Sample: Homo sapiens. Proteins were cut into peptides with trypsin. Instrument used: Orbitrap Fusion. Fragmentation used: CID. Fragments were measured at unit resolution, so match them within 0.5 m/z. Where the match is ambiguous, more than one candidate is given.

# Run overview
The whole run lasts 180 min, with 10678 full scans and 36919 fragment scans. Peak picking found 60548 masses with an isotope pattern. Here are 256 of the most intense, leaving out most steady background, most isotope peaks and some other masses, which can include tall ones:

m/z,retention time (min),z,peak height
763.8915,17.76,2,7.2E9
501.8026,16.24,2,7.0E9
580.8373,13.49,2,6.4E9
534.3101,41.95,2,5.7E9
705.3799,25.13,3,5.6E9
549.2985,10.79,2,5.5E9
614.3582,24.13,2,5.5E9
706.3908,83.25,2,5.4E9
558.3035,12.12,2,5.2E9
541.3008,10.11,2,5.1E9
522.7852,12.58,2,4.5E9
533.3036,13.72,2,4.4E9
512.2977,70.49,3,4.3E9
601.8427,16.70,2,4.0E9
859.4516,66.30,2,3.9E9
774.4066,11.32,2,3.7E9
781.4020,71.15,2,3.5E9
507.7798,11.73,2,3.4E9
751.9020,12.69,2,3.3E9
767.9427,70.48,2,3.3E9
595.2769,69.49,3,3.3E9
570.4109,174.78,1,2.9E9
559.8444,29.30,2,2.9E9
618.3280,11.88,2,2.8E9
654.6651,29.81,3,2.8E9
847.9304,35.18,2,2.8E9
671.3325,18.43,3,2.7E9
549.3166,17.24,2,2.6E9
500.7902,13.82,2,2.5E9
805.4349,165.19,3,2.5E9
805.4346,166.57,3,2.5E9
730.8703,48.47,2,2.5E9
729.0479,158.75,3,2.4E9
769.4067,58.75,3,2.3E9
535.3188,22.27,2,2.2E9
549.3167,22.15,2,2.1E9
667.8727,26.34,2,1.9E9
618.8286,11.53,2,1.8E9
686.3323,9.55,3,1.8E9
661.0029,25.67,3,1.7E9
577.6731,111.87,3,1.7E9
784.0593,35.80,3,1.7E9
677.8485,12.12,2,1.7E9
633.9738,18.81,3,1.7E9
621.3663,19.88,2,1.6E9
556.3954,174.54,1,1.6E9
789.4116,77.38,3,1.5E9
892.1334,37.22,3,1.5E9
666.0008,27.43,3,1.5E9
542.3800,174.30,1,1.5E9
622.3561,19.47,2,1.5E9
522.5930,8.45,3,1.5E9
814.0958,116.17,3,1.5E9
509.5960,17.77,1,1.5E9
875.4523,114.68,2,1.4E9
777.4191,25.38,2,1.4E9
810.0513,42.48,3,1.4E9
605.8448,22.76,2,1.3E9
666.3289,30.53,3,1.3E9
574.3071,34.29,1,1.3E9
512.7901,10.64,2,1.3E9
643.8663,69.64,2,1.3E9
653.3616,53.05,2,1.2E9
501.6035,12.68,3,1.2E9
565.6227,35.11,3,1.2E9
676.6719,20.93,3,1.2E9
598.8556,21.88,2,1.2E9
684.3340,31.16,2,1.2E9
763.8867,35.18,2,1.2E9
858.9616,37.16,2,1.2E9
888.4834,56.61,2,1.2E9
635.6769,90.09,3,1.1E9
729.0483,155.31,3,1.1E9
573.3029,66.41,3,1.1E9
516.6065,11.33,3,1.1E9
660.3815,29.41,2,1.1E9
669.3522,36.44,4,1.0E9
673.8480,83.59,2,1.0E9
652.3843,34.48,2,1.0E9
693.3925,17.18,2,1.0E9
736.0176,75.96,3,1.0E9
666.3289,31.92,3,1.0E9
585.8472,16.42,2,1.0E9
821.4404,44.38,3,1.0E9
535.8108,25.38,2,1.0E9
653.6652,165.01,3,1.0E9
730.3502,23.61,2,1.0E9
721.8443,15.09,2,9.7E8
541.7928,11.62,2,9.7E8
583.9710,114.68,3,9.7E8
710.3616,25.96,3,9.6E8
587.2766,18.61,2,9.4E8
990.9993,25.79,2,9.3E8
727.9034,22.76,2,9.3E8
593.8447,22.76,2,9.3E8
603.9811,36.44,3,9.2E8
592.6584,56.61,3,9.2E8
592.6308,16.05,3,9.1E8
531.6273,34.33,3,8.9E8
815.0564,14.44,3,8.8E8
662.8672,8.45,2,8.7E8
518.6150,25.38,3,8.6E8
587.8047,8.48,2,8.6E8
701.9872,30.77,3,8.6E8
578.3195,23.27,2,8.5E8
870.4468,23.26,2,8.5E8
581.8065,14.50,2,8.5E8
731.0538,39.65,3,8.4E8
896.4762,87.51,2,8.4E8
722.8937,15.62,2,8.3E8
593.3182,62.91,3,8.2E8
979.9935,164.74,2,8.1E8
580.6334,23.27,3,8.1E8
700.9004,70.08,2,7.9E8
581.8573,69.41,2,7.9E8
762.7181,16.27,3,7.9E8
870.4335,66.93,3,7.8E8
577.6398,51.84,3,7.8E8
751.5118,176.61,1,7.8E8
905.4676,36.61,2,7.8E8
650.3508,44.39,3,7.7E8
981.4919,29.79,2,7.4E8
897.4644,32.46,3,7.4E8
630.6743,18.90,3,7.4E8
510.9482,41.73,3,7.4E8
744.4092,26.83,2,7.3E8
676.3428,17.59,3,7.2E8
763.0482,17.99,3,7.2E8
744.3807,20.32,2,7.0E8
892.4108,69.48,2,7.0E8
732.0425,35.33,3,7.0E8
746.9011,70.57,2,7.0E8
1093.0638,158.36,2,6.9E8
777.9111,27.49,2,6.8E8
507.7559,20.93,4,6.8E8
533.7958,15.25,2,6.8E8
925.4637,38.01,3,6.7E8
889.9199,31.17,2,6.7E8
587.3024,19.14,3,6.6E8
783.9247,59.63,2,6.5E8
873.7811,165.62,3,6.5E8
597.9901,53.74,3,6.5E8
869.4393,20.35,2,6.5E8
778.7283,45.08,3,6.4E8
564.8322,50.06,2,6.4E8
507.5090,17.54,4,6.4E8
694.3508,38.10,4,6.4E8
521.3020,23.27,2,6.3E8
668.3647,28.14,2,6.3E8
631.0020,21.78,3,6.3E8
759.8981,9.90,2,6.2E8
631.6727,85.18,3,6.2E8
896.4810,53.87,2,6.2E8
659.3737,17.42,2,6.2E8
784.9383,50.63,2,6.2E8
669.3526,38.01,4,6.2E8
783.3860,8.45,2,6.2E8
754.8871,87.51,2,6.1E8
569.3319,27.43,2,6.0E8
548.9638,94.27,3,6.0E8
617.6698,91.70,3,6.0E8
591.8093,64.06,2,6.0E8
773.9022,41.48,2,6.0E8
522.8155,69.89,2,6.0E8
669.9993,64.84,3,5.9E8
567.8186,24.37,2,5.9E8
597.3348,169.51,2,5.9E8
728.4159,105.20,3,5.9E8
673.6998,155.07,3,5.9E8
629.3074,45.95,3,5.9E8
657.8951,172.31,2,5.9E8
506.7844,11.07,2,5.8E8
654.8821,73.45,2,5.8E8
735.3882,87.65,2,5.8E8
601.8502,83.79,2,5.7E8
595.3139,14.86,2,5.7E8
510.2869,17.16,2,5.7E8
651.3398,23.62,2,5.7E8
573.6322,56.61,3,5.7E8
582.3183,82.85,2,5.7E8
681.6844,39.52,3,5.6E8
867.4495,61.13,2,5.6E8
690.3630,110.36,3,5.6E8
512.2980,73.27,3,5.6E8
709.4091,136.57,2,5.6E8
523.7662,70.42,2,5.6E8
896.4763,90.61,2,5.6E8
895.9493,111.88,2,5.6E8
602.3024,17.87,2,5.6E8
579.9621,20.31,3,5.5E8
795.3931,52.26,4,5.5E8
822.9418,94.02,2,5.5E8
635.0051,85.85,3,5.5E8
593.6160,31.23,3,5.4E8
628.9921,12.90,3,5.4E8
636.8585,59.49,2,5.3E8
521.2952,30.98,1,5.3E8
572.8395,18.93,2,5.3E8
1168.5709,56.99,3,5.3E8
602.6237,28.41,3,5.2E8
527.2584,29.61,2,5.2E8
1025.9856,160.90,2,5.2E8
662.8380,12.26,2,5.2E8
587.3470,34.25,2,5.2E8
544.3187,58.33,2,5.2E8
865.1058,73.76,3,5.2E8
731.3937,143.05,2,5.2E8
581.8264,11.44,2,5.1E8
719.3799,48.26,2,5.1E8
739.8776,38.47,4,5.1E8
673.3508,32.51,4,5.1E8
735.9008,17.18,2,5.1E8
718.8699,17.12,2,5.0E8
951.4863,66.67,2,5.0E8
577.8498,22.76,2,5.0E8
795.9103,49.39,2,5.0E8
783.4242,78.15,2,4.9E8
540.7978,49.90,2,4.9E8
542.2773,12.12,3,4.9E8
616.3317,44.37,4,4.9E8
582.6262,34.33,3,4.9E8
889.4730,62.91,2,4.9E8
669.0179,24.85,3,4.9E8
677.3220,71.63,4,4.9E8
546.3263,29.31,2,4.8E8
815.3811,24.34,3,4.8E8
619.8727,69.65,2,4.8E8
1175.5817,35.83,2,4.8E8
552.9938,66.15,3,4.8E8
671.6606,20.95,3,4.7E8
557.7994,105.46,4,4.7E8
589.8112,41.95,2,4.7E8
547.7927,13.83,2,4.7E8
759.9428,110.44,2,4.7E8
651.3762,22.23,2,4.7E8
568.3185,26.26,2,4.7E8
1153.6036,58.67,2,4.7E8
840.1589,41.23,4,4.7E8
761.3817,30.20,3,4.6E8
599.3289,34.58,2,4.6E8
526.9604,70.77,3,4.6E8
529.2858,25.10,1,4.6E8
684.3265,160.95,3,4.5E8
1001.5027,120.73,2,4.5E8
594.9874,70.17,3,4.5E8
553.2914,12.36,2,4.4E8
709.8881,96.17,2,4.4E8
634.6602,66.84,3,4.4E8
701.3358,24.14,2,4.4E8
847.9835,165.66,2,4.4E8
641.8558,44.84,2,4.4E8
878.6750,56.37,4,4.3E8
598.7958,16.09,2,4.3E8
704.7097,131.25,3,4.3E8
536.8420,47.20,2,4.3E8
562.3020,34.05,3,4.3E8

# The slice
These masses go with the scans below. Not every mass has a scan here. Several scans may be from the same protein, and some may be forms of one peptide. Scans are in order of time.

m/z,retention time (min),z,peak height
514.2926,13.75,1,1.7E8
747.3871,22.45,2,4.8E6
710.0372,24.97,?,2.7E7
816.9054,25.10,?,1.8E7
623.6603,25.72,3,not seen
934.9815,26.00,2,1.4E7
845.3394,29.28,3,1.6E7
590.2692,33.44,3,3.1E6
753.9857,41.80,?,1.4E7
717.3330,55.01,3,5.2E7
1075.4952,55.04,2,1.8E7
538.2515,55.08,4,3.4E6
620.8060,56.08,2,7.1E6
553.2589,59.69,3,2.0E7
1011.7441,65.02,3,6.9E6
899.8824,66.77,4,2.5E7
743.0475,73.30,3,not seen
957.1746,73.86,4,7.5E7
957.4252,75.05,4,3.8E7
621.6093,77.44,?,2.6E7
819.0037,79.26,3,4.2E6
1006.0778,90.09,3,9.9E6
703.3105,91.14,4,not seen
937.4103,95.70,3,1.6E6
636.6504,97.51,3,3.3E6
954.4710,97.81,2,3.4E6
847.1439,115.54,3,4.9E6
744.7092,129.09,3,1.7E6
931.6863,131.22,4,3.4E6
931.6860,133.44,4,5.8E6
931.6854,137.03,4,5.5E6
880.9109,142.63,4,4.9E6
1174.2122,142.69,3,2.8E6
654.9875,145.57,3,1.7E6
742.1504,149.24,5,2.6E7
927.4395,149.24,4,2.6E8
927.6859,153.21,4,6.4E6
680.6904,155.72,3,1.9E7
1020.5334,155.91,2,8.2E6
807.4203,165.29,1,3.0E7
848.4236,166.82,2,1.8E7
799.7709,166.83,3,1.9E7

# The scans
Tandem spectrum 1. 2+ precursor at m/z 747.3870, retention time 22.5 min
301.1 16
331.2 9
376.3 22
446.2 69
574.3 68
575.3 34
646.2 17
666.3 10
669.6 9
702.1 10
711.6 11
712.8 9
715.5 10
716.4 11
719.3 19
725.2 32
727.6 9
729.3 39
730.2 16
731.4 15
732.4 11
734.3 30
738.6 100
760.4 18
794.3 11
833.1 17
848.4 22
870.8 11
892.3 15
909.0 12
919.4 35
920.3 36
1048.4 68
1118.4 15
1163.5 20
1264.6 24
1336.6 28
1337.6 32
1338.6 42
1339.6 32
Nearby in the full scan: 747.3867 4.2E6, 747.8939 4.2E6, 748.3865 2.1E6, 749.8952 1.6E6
Shortlist:
- (tmt)-TDEANC(cam)PTK(tmt) (99%)
Protein: Basement membrane-specific heparan sulfate proteoglycan core protein (HSPG2, P98160)
Ions assigned: precursor-H2O++ (738.6), b2 (446.2), y3 (574.3), y7 (1048.4), b6 (920.3), y6 (919.4), y4 (734.3), y1 (376.3), y5 (848.4), y8 (1163.5), b5 (760.4), b4 (646.2), b8 (1118.4), y4-H2O (716.4), b1 (331.2)

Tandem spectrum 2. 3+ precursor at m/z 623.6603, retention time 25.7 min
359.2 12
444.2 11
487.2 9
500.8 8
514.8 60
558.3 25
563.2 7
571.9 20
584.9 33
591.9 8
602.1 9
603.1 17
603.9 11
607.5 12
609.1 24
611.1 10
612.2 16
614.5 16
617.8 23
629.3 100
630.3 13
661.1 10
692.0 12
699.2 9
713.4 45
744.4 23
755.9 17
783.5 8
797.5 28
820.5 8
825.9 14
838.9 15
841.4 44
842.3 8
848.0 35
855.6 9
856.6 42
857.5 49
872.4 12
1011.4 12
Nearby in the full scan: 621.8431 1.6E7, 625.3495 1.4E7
Shortlist:
- (tmt)-EQAWQRPDGQPATR (90%)
Protein: Basement membrane-specific heparan sulfate proteoglycan core protein (HSPG2, P98160)
Ions assigned: y6 (629.3), b6++ (514.8), b10++ (713.4), y8 (841.4), b13++ (848.0), b12++ (797.5), b3 (558.3), precursor-H2O+++ (617.8), y7 or b4 (744.4), y13++ (755.9), b13-H2O++ (838.9), y6 isotope (630.3), y12++ (692.0), b1 (359.2), b5 (872.4), b6-NH3 (1011.4), y4 (444.2), b2 (487.2), y8 isotope (842.3)

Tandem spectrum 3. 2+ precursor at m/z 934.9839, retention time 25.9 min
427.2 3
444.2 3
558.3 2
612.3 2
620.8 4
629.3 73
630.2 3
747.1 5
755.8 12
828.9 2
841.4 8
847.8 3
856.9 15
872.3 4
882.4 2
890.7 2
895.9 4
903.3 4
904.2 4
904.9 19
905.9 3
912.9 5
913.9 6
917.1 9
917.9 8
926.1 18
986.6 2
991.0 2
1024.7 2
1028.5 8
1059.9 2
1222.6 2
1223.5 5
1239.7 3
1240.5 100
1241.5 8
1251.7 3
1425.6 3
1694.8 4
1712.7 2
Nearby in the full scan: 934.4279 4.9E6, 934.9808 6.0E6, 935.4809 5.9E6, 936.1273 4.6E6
Same neutral mass as scan 2, at another charge and at about the same time. Recurring here: scan 2's b3, b5, y4, y6, y8 and y13++.
Shortlist:
- (tmt)-EQAWQRPDGQPATR (99%)
Protein: Basement membrane-specific heparan sulfate proteoglycan core protein (HSPG2, P98160)
Ions assigned: b8 (1240.5), y6 (629.3), precursor-H2O++ (926.1), y13++ (755.8), b8 isotope (1241.5), b6 (1028.5), y8 (841.4), b8-NH3 (1223.5), b8++ (620.8), b13 (1694.8), b5 (872.3), y4 (444.2), y4-NH3 (427.2), b10 (1425.6), y6 isotope (630.2), b3 (558.3), b8-H2O (1222.6), y6-NH3 (612.3)

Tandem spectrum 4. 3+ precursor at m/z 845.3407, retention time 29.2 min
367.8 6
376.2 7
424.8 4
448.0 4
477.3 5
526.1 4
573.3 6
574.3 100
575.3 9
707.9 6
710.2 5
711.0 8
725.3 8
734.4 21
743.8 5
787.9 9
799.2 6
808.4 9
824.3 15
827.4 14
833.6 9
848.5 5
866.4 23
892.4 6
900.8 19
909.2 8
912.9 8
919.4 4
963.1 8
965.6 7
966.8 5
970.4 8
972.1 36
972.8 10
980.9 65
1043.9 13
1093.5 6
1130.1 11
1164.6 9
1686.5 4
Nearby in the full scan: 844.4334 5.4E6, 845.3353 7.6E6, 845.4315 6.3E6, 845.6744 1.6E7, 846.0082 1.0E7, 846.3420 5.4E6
Relative to scan 1, the neutral mass is about 1040.24 Da heavier. Shared peaks include that scan's y1, y3, y4, y5 and y6. Shifted by that mass: scan 1's b4 to 1686.5 (b14 here).
Shortlist:
- C(cam)DGDFDC(cam)EDRTDEANC(cam)PTK(tmt) (99%)
Protein: Basement membrane-specific heparan sulfate proteoglycan core protein (HSPG2, P98160)
Ions assigned: y3 (574.3), b16++ (980.9), b16-H2O++ (972.1), y4 (734.4), b15++ (900.8), y12-NH3++ or y12-H2O++ (824.3), y15++ (1043.9), y17++ (1130.1), y3 isotope (575.3), b13++ (808.4), y10++ (711.0), y14++ (970.4), y13++ (912.9), y1 (376.2), b13-H2O++ (799.2), y4++ (367.8), b12++ (743.8), y5 (848.5), b6 (710.2), y2 (477.3), b4 (448.0), y6 (919.4), y5++ (424.8), b14 (1686.5)

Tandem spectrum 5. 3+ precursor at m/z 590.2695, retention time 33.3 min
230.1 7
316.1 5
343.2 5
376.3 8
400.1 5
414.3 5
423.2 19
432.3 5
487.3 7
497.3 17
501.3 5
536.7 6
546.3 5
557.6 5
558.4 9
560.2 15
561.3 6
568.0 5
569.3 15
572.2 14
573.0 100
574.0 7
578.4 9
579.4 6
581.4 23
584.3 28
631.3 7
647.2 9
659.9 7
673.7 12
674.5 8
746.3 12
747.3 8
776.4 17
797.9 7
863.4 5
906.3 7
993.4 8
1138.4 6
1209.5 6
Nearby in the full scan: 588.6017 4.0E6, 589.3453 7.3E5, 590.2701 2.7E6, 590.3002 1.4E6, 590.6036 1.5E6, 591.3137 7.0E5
Shortlist:
- (tmt)-GLSC(cam)ESC(cam)DAHFTR (99%)
Protein: Basement membrane-specific heparan sulfate proteoglycan core protein (HSPG2, P98160)
Ions assigned: precursor-H2O+++ (584.3), y3 (423.2), b5 (776.4), y8++ (497.3), y4 (560.2), y6 (746.3), b10++ (673.7), b4 (647.2), y8 (993.4), b12++ (797.9), y5 (631.3), y7 (906.3), b3 (487.3), y4 isotope (561.3), b8 (1138.4), b9 (1209.5), y5++ (316.1), b6++ (432.3), b2 (400.1), b6 (863.4)

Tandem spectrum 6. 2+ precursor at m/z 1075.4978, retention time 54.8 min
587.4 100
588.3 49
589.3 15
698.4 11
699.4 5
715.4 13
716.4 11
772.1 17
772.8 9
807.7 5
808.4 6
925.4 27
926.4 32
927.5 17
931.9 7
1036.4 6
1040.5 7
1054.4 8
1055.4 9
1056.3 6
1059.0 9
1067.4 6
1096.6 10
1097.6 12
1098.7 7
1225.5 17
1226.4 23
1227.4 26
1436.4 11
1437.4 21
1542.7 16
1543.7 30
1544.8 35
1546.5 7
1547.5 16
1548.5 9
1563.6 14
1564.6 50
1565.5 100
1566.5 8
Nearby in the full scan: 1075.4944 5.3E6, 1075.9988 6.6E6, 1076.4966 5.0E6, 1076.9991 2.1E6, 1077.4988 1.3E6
Shortlist:
- C(cam)ESC(cam)APGYEGNPIQPGGK(tmt) (90%)
Protein: Basement membrane-specific heparan sulfate proteoglycan core protein (HSPG2, P98160)
Ions assigned: y4 (587.4), y4 isotope (588.3), y7 (925.4), y13++ (772.1), y10 or b11 (1225.5), y13 (1542.7), b14 (1563.6), y5 (715.4), y5-NH3 (698.4), y9 (1096.6), b9 (1054.4), b14-NH3 (1546.5), b9-H2O (1036.4), y14++ (807.7), y5-NH3 isotope (699.4)

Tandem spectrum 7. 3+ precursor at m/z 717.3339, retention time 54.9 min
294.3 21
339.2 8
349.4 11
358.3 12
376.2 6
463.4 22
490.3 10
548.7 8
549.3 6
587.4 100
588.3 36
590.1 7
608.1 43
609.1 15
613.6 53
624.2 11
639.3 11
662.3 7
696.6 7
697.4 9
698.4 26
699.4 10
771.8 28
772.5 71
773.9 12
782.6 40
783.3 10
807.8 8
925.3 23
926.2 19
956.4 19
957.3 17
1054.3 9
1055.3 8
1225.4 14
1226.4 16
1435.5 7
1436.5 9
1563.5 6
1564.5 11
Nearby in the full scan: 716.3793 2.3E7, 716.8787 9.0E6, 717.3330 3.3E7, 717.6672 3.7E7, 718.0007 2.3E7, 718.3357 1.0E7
Same neutral mass as scan 6, in a different charge state and at about the same time. Shared peaks include that scan's b9, b14, y4, y13++ and y14++.
Shortlist:
- C(cam)ESC(cam)APGYEGNPIQPGGK(tmt) (99%)
Protein: Basement membrane-specific heparan sulfate proteoglycan core protein (HSPG2, P98160)
Ions assigned: y4 (587.4), y10++ or b11++ (613.6), b5 (608.1), b14++ (782.6), y4 isotope (588.3), y13++ (771.8), y5-NH3 (698.4), b8 (925.3), y7++ or b8++ (463.4), y4++ (294.3), b5 isotope (609.1), b11 (1225.4), y5++ (358.3), y5-NH3 isotope (699.4), y3 (490.3), b9 (1054.3), y5-H2O (697.4), y9++ (548.7), y14++ (807.8), b5-H2O (590.1), b13 (1435.5), y1 (376.2), b14 (1563.5)

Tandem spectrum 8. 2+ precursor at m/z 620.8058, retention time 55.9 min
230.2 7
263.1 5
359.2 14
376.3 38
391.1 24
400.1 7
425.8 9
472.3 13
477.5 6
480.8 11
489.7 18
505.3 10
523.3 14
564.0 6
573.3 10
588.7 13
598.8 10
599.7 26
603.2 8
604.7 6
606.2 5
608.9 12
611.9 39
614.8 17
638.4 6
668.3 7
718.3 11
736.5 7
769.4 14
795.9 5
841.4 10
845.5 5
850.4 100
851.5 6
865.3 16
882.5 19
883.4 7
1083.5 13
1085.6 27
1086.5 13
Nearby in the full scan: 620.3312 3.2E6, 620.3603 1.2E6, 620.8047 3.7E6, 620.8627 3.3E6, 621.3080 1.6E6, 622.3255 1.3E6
Shortlist:
- FDQPDDFK(tmt) (98%)
Protein: Basement membrane-specific heparan sulfate proteoglycan core protein (HSPG2, P98160)
Ions assigned: y5 (850.4), precursor-H2O++ (611.9), y1 (376.3), b3 (391.1), y6++ (489.7), b7 (865.3), y1-NH3 (359.2), y2 (523.3), y6-H2O++ (480.8), b6 (718.3), y2-H2O (505.3), y5++ (425.8), b5 (603.2), y4-NH3 (736.5), y5 isotope (851.5), y3 (638.4), b2 (263.1)

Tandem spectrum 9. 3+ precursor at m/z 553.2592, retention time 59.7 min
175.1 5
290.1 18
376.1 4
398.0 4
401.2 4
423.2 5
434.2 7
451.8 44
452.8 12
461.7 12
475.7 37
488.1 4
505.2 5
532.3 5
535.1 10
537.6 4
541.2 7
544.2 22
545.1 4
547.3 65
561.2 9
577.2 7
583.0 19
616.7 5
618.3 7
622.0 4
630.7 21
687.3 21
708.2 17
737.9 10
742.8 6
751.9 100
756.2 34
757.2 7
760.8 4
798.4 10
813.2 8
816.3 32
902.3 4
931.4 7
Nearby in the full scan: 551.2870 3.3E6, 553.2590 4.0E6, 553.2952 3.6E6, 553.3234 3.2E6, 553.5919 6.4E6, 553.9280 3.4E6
Shortlist:
- (tmt)-GPC(cam)PDGHFYLEH (99%)
Protein: Basement membrane-specific heparan sulfate proteoglycan core protein (HSPG2, P98160)
Ions assigned: b11++ (751.9), precursor-H2O+++ (547.3), y7++ (451.8), b7++ (475.7), b5 (756.2), b3 (544.2), b9++ (630.7), b10++ (687.3), y5 (708.2), y4 (561.2), b6 (813.2), b5 isotope (757.2), b11-H2O++ (742.8), y6++ (423.2), b3 isotope (545.1), y7 (902.3)

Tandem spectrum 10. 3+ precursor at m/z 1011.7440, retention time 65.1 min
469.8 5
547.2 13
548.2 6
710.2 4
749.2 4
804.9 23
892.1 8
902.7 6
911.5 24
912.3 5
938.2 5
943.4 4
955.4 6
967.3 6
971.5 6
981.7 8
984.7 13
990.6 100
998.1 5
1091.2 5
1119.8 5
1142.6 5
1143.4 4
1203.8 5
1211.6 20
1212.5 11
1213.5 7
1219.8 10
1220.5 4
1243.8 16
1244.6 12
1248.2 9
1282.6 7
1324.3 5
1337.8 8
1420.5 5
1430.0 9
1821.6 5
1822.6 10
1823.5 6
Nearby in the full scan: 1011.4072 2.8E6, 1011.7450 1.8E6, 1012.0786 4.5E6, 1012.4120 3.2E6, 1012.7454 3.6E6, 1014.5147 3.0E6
Shortlist:
- (tmt)-C(cam)VSTNM(ox)C(cam)IPASFHC(cam)DEESDC(cam)PDR as its M+1 isotope (90%)
Protein: Basement membrane-specific heparan sulfate proteoglycan core protein (HSPG2, P98160)
Ions assigned: y8-NH3 (990.6), y15++ (911.5), b8 (1211.6), b19++ (1243.8), y4 (547.2), b8 isotope (1212.5), b22++ (1430.0), y10 (1282.6), y4 isotope (548.2), b17++ (1142.6), y15 (1821.6), y11++ (710.2), y6 (749.2)

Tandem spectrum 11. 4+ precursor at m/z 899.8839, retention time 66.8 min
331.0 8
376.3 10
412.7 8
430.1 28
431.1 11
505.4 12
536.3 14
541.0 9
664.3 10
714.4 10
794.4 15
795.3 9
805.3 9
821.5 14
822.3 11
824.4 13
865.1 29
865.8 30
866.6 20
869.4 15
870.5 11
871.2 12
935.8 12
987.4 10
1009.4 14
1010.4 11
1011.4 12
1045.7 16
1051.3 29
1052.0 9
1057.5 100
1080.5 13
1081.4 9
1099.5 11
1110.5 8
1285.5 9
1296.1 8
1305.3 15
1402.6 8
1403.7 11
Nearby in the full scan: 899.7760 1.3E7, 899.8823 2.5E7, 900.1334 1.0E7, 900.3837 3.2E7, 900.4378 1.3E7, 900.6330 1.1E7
Shortlist:
- DSQVPGPIGC(cam)NC(cam)DPQGSVSSQC(cam)DAAGQC(cam)QC(cam)K(tmt) (90%)
Protein: Basement membrane-specific heparan sulfate proteoglycan core protein (HSPG2, P98160)
Ions assigned: y13++ (865.1), b4 (430.1), b8 (794.4), y12++ (821.5), y6 (1009.4), y2 (536.3), y7 (1080.5), y4 (824.4), y6++ (505.4), b10 (1011.4), b4 isotope (431.1), y6 isotope (1010.4), y1 (376.3), y3 (664.3), y7 isotope (1081.4), y7++ (541.0), b12 (1285.5), b8 isotope (795.3), b3 (331.0), y4++ (412.7)

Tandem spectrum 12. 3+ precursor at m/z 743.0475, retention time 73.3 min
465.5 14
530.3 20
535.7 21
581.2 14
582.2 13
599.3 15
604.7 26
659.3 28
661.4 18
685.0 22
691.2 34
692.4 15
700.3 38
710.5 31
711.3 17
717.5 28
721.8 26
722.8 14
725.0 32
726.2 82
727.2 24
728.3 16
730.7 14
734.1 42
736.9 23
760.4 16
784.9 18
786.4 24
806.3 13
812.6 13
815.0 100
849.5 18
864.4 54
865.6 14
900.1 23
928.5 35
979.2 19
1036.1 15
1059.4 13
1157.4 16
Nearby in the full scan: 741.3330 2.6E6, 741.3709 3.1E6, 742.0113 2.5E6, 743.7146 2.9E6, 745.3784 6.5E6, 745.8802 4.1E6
Shortlist:
- GVNTGAVGSYIYDRDPEGK(tmt) (99%)
Protein: Cysteine-rich protein 2 (CRIP2, P52943)
Ions assigned: y12++ (815.0), y13++ (864.4), y15++ (928.5), y17+++ (691.2), y4 (659.3), y11++ (786.4), y14++ (900.1), y16++ (979.2), y9++ (661.4), b15++ (784.9), b7 (599.3), y17++ (1036.1)

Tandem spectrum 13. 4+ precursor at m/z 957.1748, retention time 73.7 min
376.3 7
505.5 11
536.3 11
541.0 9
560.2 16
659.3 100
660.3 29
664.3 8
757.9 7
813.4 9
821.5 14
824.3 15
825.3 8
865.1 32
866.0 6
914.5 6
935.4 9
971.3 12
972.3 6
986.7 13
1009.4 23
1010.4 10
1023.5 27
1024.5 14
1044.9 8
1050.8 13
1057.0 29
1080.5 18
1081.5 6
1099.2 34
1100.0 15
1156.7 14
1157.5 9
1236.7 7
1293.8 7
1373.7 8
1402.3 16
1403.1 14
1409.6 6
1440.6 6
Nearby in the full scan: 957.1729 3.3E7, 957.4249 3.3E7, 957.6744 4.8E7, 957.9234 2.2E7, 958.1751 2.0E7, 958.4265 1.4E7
Relative to scan 11, this peptide measures about 229.16 Da heavier. Shared peaks include scan 11's y2, y3, y4, y6, y6++, y7, y12++ and y13++. Moved by the same mass: scan 11's b3 to 560.2, b4 to 659.3, b8 to 1023.5.
Shortlist:
- (tmt)-DSQVPGPIGC(cam)NC(cam)DPQGSVSSQC(cam)DAAGQC(cam)QC(cam)K(tmt) (99%)
Protein: Basement membrane-specific heparan sulfate proteoglycan core protein (HSPG2, P98160)
Ions assigned: b4 (659.3), y18++ (1099.2), y13++ (865.1), b4 isotope (660.3), b8 (1023.5), y6 (1009.4), y7 (1080.5), y23++ (1402.3), b3 (560.2), y4 (824.3), y19++ (1156.7), b8 isotope (1024.5), y12++ (821.5), y16++ (986.7), y17++ (1050.8), y6++ (505.5), y2 (536.3), y6 isotope (1010.4), y7++ or b9++ (541.0), y5-NH3 (935.4), b6 (813.4), b24++ or y22++ (1373.7), y3 (664.3), y4 isotope (825.3), b12++ (757.9), y20++ (1236.7), y21++ (1293.8), y1 (376.3), y7 isotope (1081.5), y14++ (914.5)

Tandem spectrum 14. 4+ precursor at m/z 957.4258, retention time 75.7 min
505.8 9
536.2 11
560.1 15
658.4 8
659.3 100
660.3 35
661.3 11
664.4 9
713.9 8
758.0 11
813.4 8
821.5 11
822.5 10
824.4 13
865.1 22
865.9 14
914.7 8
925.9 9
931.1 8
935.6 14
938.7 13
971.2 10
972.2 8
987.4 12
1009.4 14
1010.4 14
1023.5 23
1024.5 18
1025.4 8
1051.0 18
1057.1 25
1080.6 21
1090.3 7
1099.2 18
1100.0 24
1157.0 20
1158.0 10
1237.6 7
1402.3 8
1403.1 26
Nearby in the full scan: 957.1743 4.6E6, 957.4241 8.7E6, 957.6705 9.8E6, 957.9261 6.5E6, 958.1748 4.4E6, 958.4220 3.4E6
Shortlist:
- (tmt)-DSQVPGPIGC(cam)NC(cam)DPQGSVSSQC(cam)DAAGQC(cam)QC(cam)K(tmt) as its M+1 isotope (80%)
Protein: Basement membrane-specific heparan sulfate proteoglycan core protein (HSPG2, P98160), if the peptide is right
Ions assigned: b4 (659.3), b4 isotope (660.3), b8 (1023.5), y13++ (865.1), b9 (1080.6), b8 isotope (1024.5), y18++ (1099.2), b3 (560.1), y6 (1009.4), y4 (824.4), y2 (536.2), y12++ (821.5), y3 (664.4), y23++ (1402.3), b6 (813.4), y10++ (713.9)

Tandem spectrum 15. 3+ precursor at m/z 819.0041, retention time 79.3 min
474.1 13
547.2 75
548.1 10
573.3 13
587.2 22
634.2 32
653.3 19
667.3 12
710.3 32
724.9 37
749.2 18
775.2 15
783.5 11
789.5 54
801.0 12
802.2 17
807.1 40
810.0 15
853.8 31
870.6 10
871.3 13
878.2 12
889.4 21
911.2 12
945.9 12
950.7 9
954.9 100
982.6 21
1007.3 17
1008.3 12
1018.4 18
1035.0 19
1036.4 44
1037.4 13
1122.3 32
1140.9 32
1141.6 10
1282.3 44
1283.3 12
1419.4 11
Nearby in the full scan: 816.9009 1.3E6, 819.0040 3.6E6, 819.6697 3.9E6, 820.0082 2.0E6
Shortlist:
- (tmt)-MC(cam)IPASFHC(cam)DEESDC(cam)PDR (99%)
Protein: Basement membrane-specific heparan sulfate proteoglycan core protein (HSPG2, P98160)
Ions assigned: b14++ (954.9), y4 (547.2), b11++ (789.5), b7 (1036.4), y10 (1282.3), b10++ (724.9), b17++ (1140.9), y9 (1122.3), y11++ (710.3), b3 (634.2), b12++ (853.8), b8++ (587.2), b6 (889.4), b15++ (1035.0), b7-H2O (1018.4), y6 (749.2), y8 (1007.3), b5 (802.2), y12-NH3++ or y12-H2O++ (775.2), y11+++ (474.1), b6-H2O (871.3), b7 isotope (1037.4), y10 isotope (1283.3), y15++ (911.2), b14-H2O++ (945.9), y7 (878.2), b9++ (667.3), y8 isotope (1008.3), y11 (1419.4), y4 isotope (548.1)

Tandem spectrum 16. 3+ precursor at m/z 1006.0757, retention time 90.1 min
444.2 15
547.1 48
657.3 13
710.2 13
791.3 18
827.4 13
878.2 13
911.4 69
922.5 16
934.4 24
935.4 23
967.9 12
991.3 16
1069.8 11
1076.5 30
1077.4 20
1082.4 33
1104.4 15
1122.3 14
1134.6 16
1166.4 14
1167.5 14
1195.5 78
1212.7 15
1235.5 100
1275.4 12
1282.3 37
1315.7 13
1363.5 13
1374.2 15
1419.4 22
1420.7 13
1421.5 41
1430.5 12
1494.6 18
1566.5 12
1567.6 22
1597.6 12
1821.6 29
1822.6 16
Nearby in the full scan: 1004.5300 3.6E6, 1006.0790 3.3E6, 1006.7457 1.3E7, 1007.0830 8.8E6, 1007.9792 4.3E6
Against scan 15, the neutral mass is about 561.21 Da heavier. Recurring here: scan 15's y4, y7, y9, y10, y11, y11++ and y15++. Moved by the same mass, divided by the ion's charge: scan 15's b3 to 1195.5 (b8 here), b5 to 1363.5 (b10 here), b7 to 1597.6 (b12 here), b11++ to 1069.8 (b16++ here), b12++ to 1134.6 (b17++ here).
Shortlist:
- (tmt)-C(cam)VSTNMC(cam)IPASFHC(cam)DEESDC(cam)PDR (99%)
Protein: Basement membrane-specific heparan sulfate proteoglycan core protein (HSPG2, P98160)
Ions assigned: b19++ (1235.5), b8 (1195.5), y15++ (911.4), y4 (547.1), b22++ (1421.5), y10 (1282.3), b7 (1082.4), y15 (1821.6), y11 (1419.4), b5 (791.3), y15 isotope (1822.6), b17++ (1134.6), y18-H2O++ or y9-H2O (1104.4), y9 (1122.3), a8 (1167.5), y13++ (827.4), y11++ (710.2), b10 (1363.5), b20++ (1315.7), y7 (878.2), b12 (1597.6), y12 (1566.5), y16++ (967.9), b16++ (1069.8)

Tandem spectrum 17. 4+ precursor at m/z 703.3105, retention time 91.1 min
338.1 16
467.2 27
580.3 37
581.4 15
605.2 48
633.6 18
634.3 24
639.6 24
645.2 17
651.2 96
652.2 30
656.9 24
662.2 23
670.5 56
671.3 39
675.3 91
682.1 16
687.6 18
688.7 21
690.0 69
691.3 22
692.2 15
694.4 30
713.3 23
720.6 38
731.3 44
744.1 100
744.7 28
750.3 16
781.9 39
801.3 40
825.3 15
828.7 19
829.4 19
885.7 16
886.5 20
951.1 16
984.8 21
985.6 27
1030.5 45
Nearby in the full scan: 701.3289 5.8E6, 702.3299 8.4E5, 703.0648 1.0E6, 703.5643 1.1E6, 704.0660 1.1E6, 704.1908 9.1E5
Shortlist:
- (tmt)-AC(cam)TEAEFAC(cam)HSYNEC(cam)VALEYR as its M+1 isotope (90%)
Protein: Basement membrane-specific heparan sulfate proteoglycan core protein (HSPG2, P98160)
Ions assigned: y5 (651.2), b15++ (1030.5), y4 (580.3), y5 isotope (652.2), y3 (467.2), b4 (691.3), b12++ (828.7), y6 (750.3), y2 (338.1), y4 isotope (581.4)

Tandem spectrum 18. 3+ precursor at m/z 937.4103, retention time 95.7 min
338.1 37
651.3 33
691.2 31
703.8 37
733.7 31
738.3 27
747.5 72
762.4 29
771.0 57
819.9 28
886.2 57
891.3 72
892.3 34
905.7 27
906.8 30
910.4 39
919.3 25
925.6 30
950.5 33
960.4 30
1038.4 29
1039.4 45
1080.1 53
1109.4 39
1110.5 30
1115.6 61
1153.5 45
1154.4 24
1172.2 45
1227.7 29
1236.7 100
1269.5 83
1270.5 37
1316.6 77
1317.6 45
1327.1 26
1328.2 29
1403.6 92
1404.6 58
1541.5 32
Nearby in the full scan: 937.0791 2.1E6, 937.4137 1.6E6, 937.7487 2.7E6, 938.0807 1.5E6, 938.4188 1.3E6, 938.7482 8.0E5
Shortlist:
- (tmt)-AC(cam)TEAEFAC(cam)HSYNEC(cam)VALEYR as its M+1 isotope (80%)
- (tmt)-AC(cam)TEAEFAC(cam)HSYN(deam)EC(cam)VALEYR (10%)
The 1 Da shift has two readings: isotope or deamidation.
Protein: Basement membrane-specific heparan sulfate proteoglycan core protein (HSPG2, P98160)
Ions assigned under the best match: b19++ (1236.7), y11 (1403.6), b9 (1269.5), y10 (1316.6), b6 (891.3), b11++ (747.5), b17++ (1115.6), y11 isotope (1404.6), y12++ (771.0), y14++ or b13++ (886.2), b16++ (1080.1), b18++ (1172.2), y9 (1153.5), y8 (1039.4), y10 isotope (1317.6), b8 (1109.4), y7 (910.4), y2 (338.1), b10++ (703.8), b9 isotope (1270.5), b6 isotope (892.3), b14++ (950.5), y5 (651.3), b4 (691.2), b8 isotope (1110.5), b19-H2O++ (1227.7), b7 (1038.4), b5 or y12-NH3++ (762.4), b12-H2O++ (819.9), b11-H2O++ (738.3), y9 isotope (1154.4)

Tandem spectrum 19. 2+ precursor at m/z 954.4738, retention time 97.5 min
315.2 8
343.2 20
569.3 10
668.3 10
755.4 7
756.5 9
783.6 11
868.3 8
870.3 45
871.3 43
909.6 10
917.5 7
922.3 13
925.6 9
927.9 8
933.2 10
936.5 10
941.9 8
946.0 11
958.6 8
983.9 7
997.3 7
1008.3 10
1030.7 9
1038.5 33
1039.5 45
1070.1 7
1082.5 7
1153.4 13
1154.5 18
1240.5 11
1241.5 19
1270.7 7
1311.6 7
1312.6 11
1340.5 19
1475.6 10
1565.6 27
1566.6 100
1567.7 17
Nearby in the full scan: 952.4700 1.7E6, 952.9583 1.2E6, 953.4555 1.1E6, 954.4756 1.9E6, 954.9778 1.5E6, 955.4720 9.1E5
Shortlist:
- (tmt)-LPQ(deam)VSPADSGEYVC(cam)R (90%)
Protein: Basement membrane-specific heparan sulfate proteoglycan core protein (HSPG2, P98160)
Ions assigned: y7 (870.3), b8 (1038.5), y14 (1565.6), b1 (343.2), y10 (1153.4), y14++ (783.6), y11 (1240.5), b3 (569.3), b4 (668.3), a1 (315.2), b11 (1311.6), b5 (755.4)

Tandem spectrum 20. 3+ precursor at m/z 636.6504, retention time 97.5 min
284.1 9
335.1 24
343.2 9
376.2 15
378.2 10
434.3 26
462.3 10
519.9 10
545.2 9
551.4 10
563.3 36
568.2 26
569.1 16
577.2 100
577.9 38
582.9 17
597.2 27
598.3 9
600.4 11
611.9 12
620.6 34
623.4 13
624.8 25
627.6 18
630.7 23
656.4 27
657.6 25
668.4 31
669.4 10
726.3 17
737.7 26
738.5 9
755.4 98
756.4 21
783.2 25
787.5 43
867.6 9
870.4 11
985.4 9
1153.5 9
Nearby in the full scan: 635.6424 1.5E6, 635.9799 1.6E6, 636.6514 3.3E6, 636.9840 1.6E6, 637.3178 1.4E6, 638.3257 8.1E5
The same neutral mass as scan 19, at another charge and at about the same time. The peaks in common include scan 19's b1, b4, b5, y7 and y10.
Shortlist:
- (tmt)-LPQ(deam)VSPADSGEYVC(cam)R (95%)
Protein: Basement membrane-specific heparan sulfate proteoglycan core protein (HSPG2, P98160)
Ions assigned: y10++ (577.2), b5 (755.4), b13++ (787.5), b9++ (563.3), y11++ (620.6), b4 (668.4), y4 (597.2), b11++ (656.4), y10-H2O++ (568.2), b12++ (737.7), y3 (434.3), y6 (783.2), y2 (335.1), precursor-H2O+++ (630.7), b5 isotope (756.4), b10-H2O++ (582.9), y5 (726.3), y11-H2O++ (611.9), y7 (870.4), b5++ (378.2), b8++ (519.9), b7++ (462.3), b4 isotope (669.4), b1 (343.2), b14++ (867.6), y10 (1153.5), y8 (985.4), y4 isotope (598.3)

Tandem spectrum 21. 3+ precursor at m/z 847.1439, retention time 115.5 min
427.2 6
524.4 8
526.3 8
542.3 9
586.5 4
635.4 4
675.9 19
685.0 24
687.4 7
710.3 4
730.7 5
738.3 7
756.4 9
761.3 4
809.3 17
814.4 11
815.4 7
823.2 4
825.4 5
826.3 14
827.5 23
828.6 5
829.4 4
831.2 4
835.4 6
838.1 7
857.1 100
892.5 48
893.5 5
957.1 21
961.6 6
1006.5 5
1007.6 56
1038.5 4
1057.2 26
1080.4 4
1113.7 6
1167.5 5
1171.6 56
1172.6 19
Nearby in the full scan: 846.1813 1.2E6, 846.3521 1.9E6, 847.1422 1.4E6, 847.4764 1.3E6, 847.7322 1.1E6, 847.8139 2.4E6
Shortlist:
- AELLVTEAPSK(tmt)PITVTVEEQR (90%)
Protein: Basement membrane-specific heparan sulfate proteoglycan core protein (HSPG2, P98160)
Ions assigned: y13++ (857.1), y16++ (1007.6), y10 (1171.6), y14++ (892.5), y17++ (1057.2), b11++ (685.0), b8 (827.5), y15++ (957.1), b11-H2O++ (675.9), y10 isotope (1172.6), b8-H2O (809.3), b7 (756.4), b5 (526.3), y8 (961.6), y18++ (1113.7), b4 (427.2), b8 isotope (828.6), y10++ (586.5), y6 (761.3)

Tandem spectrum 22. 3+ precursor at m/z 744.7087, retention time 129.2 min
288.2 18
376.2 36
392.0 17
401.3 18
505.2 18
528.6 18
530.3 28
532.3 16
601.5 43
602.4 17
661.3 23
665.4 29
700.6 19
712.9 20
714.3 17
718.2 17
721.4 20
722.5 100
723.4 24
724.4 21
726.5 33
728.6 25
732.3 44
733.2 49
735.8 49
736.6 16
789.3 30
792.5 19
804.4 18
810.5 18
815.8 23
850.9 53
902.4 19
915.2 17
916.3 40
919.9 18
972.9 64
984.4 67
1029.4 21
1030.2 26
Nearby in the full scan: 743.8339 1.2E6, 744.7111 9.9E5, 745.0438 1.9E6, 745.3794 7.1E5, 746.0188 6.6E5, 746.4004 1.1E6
Shortlist:
- (tmt)-DVGSEGNADGAQIQEMLLR (90%)
Protein: Basement membrane-specific heparan sulfate proteoglycan core protein (HSPG2, P98160)
Ions assigned: b13++ (722.5), b17++ (972.9), b15++ (850.9), b11++ (601.5), b16++ (916.3), y6 (789.3), y5 (661.3), b18++ (1029.4), y7 (902.4), y3 (401.3), y2 (288.2), y4 (532.3)

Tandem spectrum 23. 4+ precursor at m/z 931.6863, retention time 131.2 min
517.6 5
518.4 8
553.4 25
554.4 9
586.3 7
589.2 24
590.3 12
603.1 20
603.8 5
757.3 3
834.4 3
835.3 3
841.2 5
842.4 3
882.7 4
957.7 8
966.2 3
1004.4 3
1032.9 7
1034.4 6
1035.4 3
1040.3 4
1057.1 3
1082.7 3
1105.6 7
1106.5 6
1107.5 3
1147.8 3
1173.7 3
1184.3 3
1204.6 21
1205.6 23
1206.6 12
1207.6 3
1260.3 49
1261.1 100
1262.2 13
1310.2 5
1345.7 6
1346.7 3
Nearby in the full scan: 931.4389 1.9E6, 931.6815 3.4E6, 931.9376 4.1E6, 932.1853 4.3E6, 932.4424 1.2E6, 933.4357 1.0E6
Shortlist:
- (tmt)-VSGISM(ox)DVAVPEETGQDPALEVEQC(cam)SC(cam)PPGYR as its M+1 isotope (55%)
Protein: Basement membrane-specific heparan sulfate proteoglycan core protein (HSPG2, P98160), if the peptide is right
Ions assigned: y22++ (1260.3), b9++ (553.4), y5 (589.2), b10 (1204.6), b10++ (603.1), y5 isotope (590.3), b9 (1105.6), b4 (586.3), b8 (1034.4), b9 isotope (1106.5), b8 isotope (1035.4)

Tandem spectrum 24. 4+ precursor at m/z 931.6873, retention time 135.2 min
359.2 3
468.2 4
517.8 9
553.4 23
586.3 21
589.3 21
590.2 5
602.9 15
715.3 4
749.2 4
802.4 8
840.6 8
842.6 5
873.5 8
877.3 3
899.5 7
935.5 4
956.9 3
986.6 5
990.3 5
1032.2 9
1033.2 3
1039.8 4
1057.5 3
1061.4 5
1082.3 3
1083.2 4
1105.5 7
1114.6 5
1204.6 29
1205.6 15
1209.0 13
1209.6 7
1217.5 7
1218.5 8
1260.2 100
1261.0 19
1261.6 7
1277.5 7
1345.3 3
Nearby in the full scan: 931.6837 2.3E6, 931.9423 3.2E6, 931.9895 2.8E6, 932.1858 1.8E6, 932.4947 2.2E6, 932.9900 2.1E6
Shortlist:
- (tmt)-VSGISM(ox)DVAVPEETGQDPALEVEQC(cam)SC(cam)PPGYR as its M+1 isotope (90%)
Protein: Basement membrane-specific heparan sulfate proteoglycan core protein (HSPG2, P98160)
Ions assigned: y22++ (1260.2), b10 (1204.6), b9++ (553.4), b4 (586.3), y5 (589.3), b10++ (602.9), b10 isotope (1205.6), b8++ (517.8), y18++ (1032.2), b6-H2O (802.4), b9 (1105.5), y5 isotope (590.2), y6 (749.2), b7 (935.5), y24++ (1345.3), y19++ (1082.3)

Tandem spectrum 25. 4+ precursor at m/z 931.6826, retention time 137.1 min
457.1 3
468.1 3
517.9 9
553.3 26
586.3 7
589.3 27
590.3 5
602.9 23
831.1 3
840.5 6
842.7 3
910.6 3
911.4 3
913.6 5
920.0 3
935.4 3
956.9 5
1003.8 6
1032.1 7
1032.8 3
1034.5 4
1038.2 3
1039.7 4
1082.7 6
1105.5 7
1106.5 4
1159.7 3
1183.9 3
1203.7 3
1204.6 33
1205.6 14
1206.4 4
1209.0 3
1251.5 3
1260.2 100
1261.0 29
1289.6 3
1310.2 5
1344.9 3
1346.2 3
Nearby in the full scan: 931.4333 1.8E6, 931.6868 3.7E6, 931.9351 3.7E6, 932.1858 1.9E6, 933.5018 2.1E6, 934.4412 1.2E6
Shortlist:
- (tmt)-VSGISM(ox)DVAVPEETGQDPALEVEQC(cam)SC(cam)PPGYR as its M+1 isotope (60%)
- (tmt)-VSGISM(ox)DVAVPEETGQ(deam)DPALEVEQC(cam)SC(cam)PPGYR (15%)
- (tmt)-VSGISM(ox)DVAVPEETGQDPALEVEQ(deam)C(cam)SC(cam)PPGYR (10%)
Protein: Basement membrane-specific heparan sulfate proteoglycan core protein (HSPG2, P98160)
Ions assigned under the best match: y22++ (1260.2), b10 (1204.6), y5 (589.3), b9++ (553.3), b10++ (602.9), b10 isotope (1205.6), b8++ (517.9), b9 (1105.5), b4 (586.3), y18++ (1032.1), y19++ (1082.7), y5 isotope (590.3), b8 (1034.5), b9 isotope (1106.5), b7 (935.4)

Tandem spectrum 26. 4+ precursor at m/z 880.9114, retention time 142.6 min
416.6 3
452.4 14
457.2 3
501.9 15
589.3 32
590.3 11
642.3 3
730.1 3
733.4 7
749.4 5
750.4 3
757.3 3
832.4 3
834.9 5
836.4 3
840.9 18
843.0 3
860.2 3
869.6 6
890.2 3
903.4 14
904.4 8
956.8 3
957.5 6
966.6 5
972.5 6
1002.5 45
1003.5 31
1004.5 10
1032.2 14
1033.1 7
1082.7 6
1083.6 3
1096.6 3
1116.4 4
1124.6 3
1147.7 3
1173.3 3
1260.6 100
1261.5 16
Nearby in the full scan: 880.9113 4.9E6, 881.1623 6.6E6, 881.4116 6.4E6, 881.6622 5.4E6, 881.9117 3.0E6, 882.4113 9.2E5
Shortlist:
- (tmt)-GISMDVAVPEETGQDPALEVEQC(cam)SC(cam)PPGYR (90%)
Protein: Basement membrane-specific heparan sulfate proteoglycan core protein (HSPG2, P98160)
Ions assigned: b8 (1002.5), y5 (589.3), b8++ (501.9), b7++ (452.4), b7 (903.4), y18++ (1032.2), y5 isotope (590.3), b7 isotope (904.4), b5 (733.4), y6 (749.4), y7 (836.4), b6 (832.4), y9 (1124.6), y6 isotope (750.4)

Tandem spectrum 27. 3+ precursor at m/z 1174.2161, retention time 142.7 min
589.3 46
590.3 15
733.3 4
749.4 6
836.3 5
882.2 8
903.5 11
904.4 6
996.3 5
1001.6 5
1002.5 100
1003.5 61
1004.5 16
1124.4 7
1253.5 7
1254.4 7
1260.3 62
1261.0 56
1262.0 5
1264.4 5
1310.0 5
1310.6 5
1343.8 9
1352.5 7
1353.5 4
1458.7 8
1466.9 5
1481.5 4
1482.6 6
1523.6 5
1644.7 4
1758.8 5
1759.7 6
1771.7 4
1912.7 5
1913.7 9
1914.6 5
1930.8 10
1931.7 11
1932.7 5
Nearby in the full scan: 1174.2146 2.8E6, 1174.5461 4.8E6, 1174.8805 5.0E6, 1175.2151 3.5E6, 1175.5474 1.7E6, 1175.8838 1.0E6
The same neutral mass as scan 26, in a different charge state and at about the same time. Shared peaks include that scan's b5, b7, b8, y5, y6, y7 and y9.
Shortlist:
- (tmt)-GISMDVAVPEETGQDPALEVEQC(cam)SC(cam)PPGYR (90%)
Protein: Basement membrane-specific heparan sulfate proteoglycan core protein (HSPG2, P98160)
Ions assigned: b8 (1002.5), y22++ (1260.3), y5 (589.3), y5 isotope (590.3), b7 (903.5), y15++ (882.2), b12 (1458.7), y11 (1352.5), y10 (1253.5), y9 (1124.4), b15 isotope (1759.7), y6 (749.4), b7 isotope (904.4), b15 (1758.8), b25++ (1466.9), y7 (836.3), y8 (996.3), y12 (1481.5), b5 (733.3), y11 isotope (1353.5)

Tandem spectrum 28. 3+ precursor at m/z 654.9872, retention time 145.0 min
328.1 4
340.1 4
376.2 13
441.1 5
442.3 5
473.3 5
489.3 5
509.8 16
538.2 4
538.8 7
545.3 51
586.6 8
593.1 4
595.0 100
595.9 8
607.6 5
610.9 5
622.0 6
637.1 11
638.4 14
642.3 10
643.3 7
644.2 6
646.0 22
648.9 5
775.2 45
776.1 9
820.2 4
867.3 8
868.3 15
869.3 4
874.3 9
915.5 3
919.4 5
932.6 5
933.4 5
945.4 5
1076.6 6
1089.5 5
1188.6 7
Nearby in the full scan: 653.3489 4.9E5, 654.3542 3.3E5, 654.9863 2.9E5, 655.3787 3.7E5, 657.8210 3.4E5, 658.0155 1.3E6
Shortlist:
- (tmt)-VSGISMDVAVPEETGQD (90%)
Protein: Basement membrane-specific heparan sulfate proteoglycan core protein (HSPG2, P98160)
Ions assigned: b10++ (595.0), b9++ (545.3), y7 (775.2), b8++ (509.8), y8 (874.3), y7 isotope (776.1), b10 (1188.6), b9 (1089.5), b7 (919.4), b3 (473.3), y9 (945.4), b16++ (915.5)

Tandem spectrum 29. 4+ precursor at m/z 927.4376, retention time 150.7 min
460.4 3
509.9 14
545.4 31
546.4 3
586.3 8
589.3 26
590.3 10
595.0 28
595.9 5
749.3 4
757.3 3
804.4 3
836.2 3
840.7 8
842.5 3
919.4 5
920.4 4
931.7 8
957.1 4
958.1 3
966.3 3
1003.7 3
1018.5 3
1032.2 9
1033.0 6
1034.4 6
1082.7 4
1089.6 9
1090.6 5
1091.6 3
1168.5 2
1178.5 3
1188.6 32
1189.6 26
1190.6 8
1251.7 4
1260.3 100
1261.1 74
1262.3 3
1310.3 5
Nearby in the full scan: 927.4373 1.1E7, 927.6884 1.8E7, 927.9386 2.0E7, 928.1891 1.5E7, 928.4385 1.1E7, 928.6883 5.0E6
Relative to scan 27, the neutral mass is about 186.09 Da heavier. Shared peaks include scan 27's y5, y6, y7 and y22++. Shifted by that mass: scan 27's b5 to 919.4 (b7 here), b7 to 1089.6 (b9 here), b8 to 1188.6 (b10 here).
Shortlist:
- (tmt)-VSGISMDVAVPEETGQDPALEVEQC(cam)SC(cam)PPGYR (90%)
Protein: Basement membrane-specific heparan sulfate proteoglycan core protein (HSPG2, P98160)
Ions assigned: y22++ (1260.3), b10 (1188.6), b9++ (545.4), b10++ (595.0), y5 (589.3), b10 isotope (1189.6), b8++ (509.9), y5 isotope (590.3), b9 (1089.6), y18++ (1032.2), b4 (586.3), b9 isotope (1090.6), b7 (919.4), y19++ (1082.7), y6 (749.3), y17++ (1003.7), y7 (836.2), b6 (804.4), b8 (1018.5)

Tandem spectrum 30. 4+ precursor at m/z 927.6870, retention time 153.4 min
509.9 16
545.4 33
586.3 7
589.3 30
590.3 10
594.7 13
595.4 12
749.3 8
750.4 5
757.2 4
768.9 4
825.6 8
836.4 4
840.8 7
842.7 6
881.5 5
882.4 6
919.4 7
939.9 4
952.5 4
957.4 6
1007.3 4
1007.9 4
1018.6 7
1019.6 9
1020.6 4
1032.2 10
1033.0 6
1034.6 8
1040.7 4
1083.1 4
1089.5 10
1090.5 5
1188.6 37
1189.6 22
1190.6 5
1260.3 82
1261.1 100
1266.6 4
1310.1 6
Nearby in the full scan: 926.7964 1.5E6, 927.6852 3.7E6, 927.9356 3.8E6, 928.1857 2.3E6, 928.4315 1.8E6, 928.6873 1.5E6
Shortlist:
- (tmt)-VSGISMDVAVPEETGQDPALEVEQC(cam)SC(cam)PPGYR as its M+1 isotope (55%)
- (tmt)-VSGISMDVAVPEETGQDPALEVEQ(deam)C(cam)SC(cam)PPGYR (25%)
The 1 Da shift has two readings: isotope or deamidation.
Protein: Basement membrane-specific heparan sulfate proteoglycan core protein (HSPG2, P98160)
Ions assigned under the best match: y22++ (1260.3), b10 (1188.6), b9++ (545.4), y5 (589.3), b10 isotope (1189.6), b8++ (509.9), y18++ (1032.2), y5 isotope (590.3), b9 (1089.5), y6 (749.3), b4 (586.3), b7 (919.4), b8 (1018.6), b9 isotope (1090.5), y6 isotope (750.4), y7 (836.4)

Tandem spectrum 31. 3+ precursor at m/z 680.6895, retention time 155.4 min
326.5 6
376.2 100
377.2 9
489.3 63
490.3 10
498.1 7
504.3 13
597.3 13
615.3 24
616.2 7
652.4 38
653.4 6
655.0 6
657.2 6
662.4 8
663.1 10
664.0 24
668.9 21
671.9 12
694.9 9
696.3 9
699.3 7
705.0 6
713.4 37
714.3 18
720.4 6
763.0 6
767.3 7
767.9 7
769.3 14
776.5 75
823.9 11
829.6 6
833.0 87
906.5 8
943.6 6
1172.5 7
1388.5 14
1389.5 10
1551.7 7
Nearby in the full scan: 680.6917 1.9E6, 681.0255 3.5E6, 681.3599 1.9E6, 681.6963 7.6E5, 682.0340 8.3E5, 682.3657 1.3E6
Shortlist:
- EVSEAVVDTLESEYLK(tmt) (99%)
Protein: Basement membrane-specific heparan sulfate proteoglycan core protein (HSPG2, P98160)
Ions assigned: y1 (376.2), b15++ (833.0), b14++ (776.5), y2 (489.3), y3 (652.4), y10++ (713.4), b6 (615.3), y9++ (664.0), b13 (1388.5), b6-H2O or y8-H2O++ (597.3), b15-H2O++ (823.9), y2 isotope (490.3), b13 isotope (1389.5), b7-H2O (696.3), b13++ (694.9), y1 isotope (377.2), y14++ (906.5), b5-H2O (498.1), b14 (1551.7), b6 isotope (616.2), b11 (1172.5), b14-H2O++ (767.3), y9-H2O++ (655.0), y11++ (763.0), y3 isotope (653.4), y3++ (326.5)

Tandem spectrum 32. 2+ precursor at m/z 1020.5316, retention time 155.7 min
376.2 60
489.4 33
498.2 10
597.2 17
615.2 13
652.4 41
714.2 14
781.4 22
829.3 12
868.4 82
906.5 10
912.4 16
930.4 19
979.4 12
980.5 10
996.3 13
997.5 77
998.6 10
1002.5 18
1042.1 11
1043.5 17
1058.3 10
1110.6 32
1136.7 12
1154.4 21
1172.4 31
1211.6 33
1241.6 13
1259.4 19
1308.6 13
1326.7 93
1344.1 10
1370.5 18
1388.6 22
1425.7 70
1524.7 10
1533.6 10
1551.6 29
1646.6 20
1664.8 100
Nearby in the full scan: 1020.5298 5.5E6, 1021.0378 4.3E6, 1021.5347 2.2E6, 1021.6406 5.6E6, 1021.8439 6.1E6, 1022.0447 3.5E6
The same neutral mass as scan 31, in a different charge state and at about the same time. Recurring here: scan 31's b6, b11, b13, b14, y1, y2, y3 and y14++.
Shortlist:
- EVSEAVVDTLESEYLK(tmt) (99%)
Protein: Basement membrane-specific heparan sulfate proteoglycan core protein (HSPG2, P98160)
Ions assigned: b15 (1664.8), y9 (1326.7), y5 (868.4), y6 (997.5), y10 (1425.7), y1 (376.2), y3 (652.4), y8 (1211.6), y2 (489.4), y7 (1110.6), b11 (1172.4), b14 (1551.6), b13 (1388.6), y4 (781.4), b11-H2O (1154.4), b15-H2O (1646.6), b9 (930.4), b12 (1259.4), b13-H2O (1370.5), b10 (1043.5), b6-H2O (597.2), b9-H2O (912.4), b7 (714.2), y9-H2O (1308.6), b6 (615.2), b12-H2O (1241.6), b8 (829.3), y6-H2O (979.4), b5-H2O (498.2), b14-H2O (1533.6), y14++ (906.5), y6 isotope (998.6), y11 (1524.7)

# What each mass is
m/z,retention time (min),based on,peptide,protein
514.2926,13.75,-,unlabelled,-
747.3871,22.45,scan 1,(tmt)-TDEANC(cam)PTK(tmt),HSPG2
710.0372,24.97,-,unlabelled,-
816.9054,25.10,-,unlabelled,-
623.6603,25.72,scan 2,(tmt)-EQAWQRPDGQPATR,HSPG2
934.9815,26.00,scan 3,(tmt)-EQAWQRPDGQPATR,HSPG2
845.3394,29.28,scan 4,C(cam)DGDFDC(cam)EDRTDEANC(cam)PTK(tmt),HSPG2
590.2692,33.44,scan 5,(tmt)-GLSC(cam)ESC(cam)DAHFTR,HSPG2
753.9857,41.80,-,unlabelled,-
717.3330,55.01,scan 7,C(cam)ESC(cam)APGYEGNPIQPGGK(tmt),HSPG2
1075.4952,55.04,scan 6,C(cam)ESC(cam)APGYEGNPIQPGGK(tmt),HSPG2
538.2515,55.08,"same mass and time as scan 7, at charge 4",C(cam)ESC(cam)APGYEGNPIQPGGK(tmt),HSPG2
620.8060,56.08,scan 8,FDQPDDFK(tmt),HSPG2
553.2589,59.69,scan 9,(tmt)-GPC(cam)PDGHFYLEH,HSPG2
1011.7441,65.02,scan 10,(tmt)-C(cam)VSTNM(ox)C(cam)IPASFHC(cam)DEESDC(cam)PDR as its M+1 isotope,HSPG2
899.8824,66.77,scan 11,DSQVPGPIGC(cam)NC(cam)DPQGSVSSQC(cam)DAAGQC(cam)QC(cam)K(tmt),HSPG2
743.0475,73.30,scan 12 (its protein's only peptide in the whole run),GVNTGAVGSYIYDRDPEGK(tmt),CRIP2 (rests on one peptide)
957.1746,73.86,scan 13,(tmt)-DSQVPGPIGC(cam)NC(cam)DPQGSVSSQC(cam)DAAGQC(cam)QC(cam)K(tmt),HSPG2
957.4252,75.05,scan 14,(tmt)-DSQVPGPIGC(cam)NC(cam)DPQGSVSSQC(cam)DAAGQC(cam)QC(cam)K(tmt) as its M+1 isotope (uncertain),"HSPG2, if the peptide is right"
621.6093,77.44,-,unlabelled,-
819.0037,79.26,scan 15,(tmt)-MC(cam)IPASFHC(cam)DEESDC(cam)PDR,HSPG2
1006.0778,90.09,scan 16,(tmt)-C(cam)VSTNMC(cam)IPASFHC(cam)DEESDC(cam)PDR,HSPG2
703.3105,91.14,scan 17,(tmt)-AC(cam)TEAEFAC(cam)HSYNEC(cam)VALEYR as its M+1 isotope,HSPG2
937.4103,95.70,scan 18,(tmt)-AC(cam)TEAEFAC(cam)HSYNEC(cam)VALEYR as its M+1 isotope (uncertain),HSPG2
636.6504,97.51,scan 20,(tmt)-LPQ(deam)VSPADSGEYVC(cam)R,HSPG2
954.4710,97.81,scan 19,(tmt)-LPQ(deam)VSPADSGEYVC(cam)R,HSPG2
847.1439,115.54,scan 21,AELLVTEAPSK(tmt)PITVTVEEQR,HSPG2
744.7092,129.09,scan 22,(tmt)-DVGSEGNADGAQIQEMLLR,HSPG2
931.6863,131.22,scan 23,(tmt)-VSGISM(ox)DVAVPEETGQDPALEVEQC(cam)SC(cam)PPGYR as its M+1 isotope (uncertain),"HSPG2, if the peptide is right"
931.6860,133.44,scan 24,(tmt)-VSGISM(ox)DVAVPEETGQDPALEVEQC(cam)SC(cam)PPGYR as its M+1 isotope,HSPG2
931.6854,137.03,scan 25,(tmt)-VSGISM(ox)DVAVPEETGQDPALEVEQC(cam)SC(cam)PPGYR as its M+1 isotope (modification uncertain),HSPG2
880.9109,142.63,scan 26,(tmt)-GISMDVAVPEETGQDPALEVEQC(cam)SC(cam)PPGYR,HSPG2
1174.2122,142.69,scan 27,(tmt)-GISMDVAVPEETGQDPALEVEQC(cam)SC(cam)PPGYR,HSPG2
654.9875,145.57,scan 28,(tmt)-VSGISMDVAVPEETGQD,HSPG2
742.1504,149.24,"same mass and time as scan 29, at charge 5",(tmt)-VSGISMDVAVPEETGQDPALEVEQC(cam)SC(cam)PPGYR,HSPG2
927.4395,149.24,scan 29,(tmt)-VSGISMDVAVPEETGQDPALEVEQC(cam)SC(cam)PPGYR,HSPG2
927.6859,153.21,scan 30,(tmt)-VSGISMDVAVPEETGQDPALEVEQC(cam)SC(cam)PPGYR as its M+1 isotope (uncertain),HSPG2
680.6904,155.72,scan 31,EVSEAVVDTLESEYLK(tmt),HSPG2
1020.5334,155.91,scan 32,EVSEAVVDTLESEYLK(tmt),HSPG2
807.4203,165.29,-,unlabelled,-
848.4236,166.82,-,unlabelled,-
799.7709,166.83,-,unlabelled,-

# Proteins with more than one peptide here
- Scans 1, 2, 3, 4, 5, 6, 7, 8, 9, 10, 11, 13, 15, 16, 17, 18, 19, 20, 21, 22, 24, 25, 26, 27, 28, 29, 30, 31 and 32: 18 peptides of Basement membrane-specific heparan sulfate proteoglycan core protein (HSPG2, P98160). These scans cover residues 110-125, 149-167, 198-218, 344-362, 375-397, 503-514, 544-551, 739-751, 851-868, 1061-1074, 1102-1133, 1266-1296, 1759-1779 and 2104-2118 of its 4391 residues. Scans 14 and 23 may belong here too.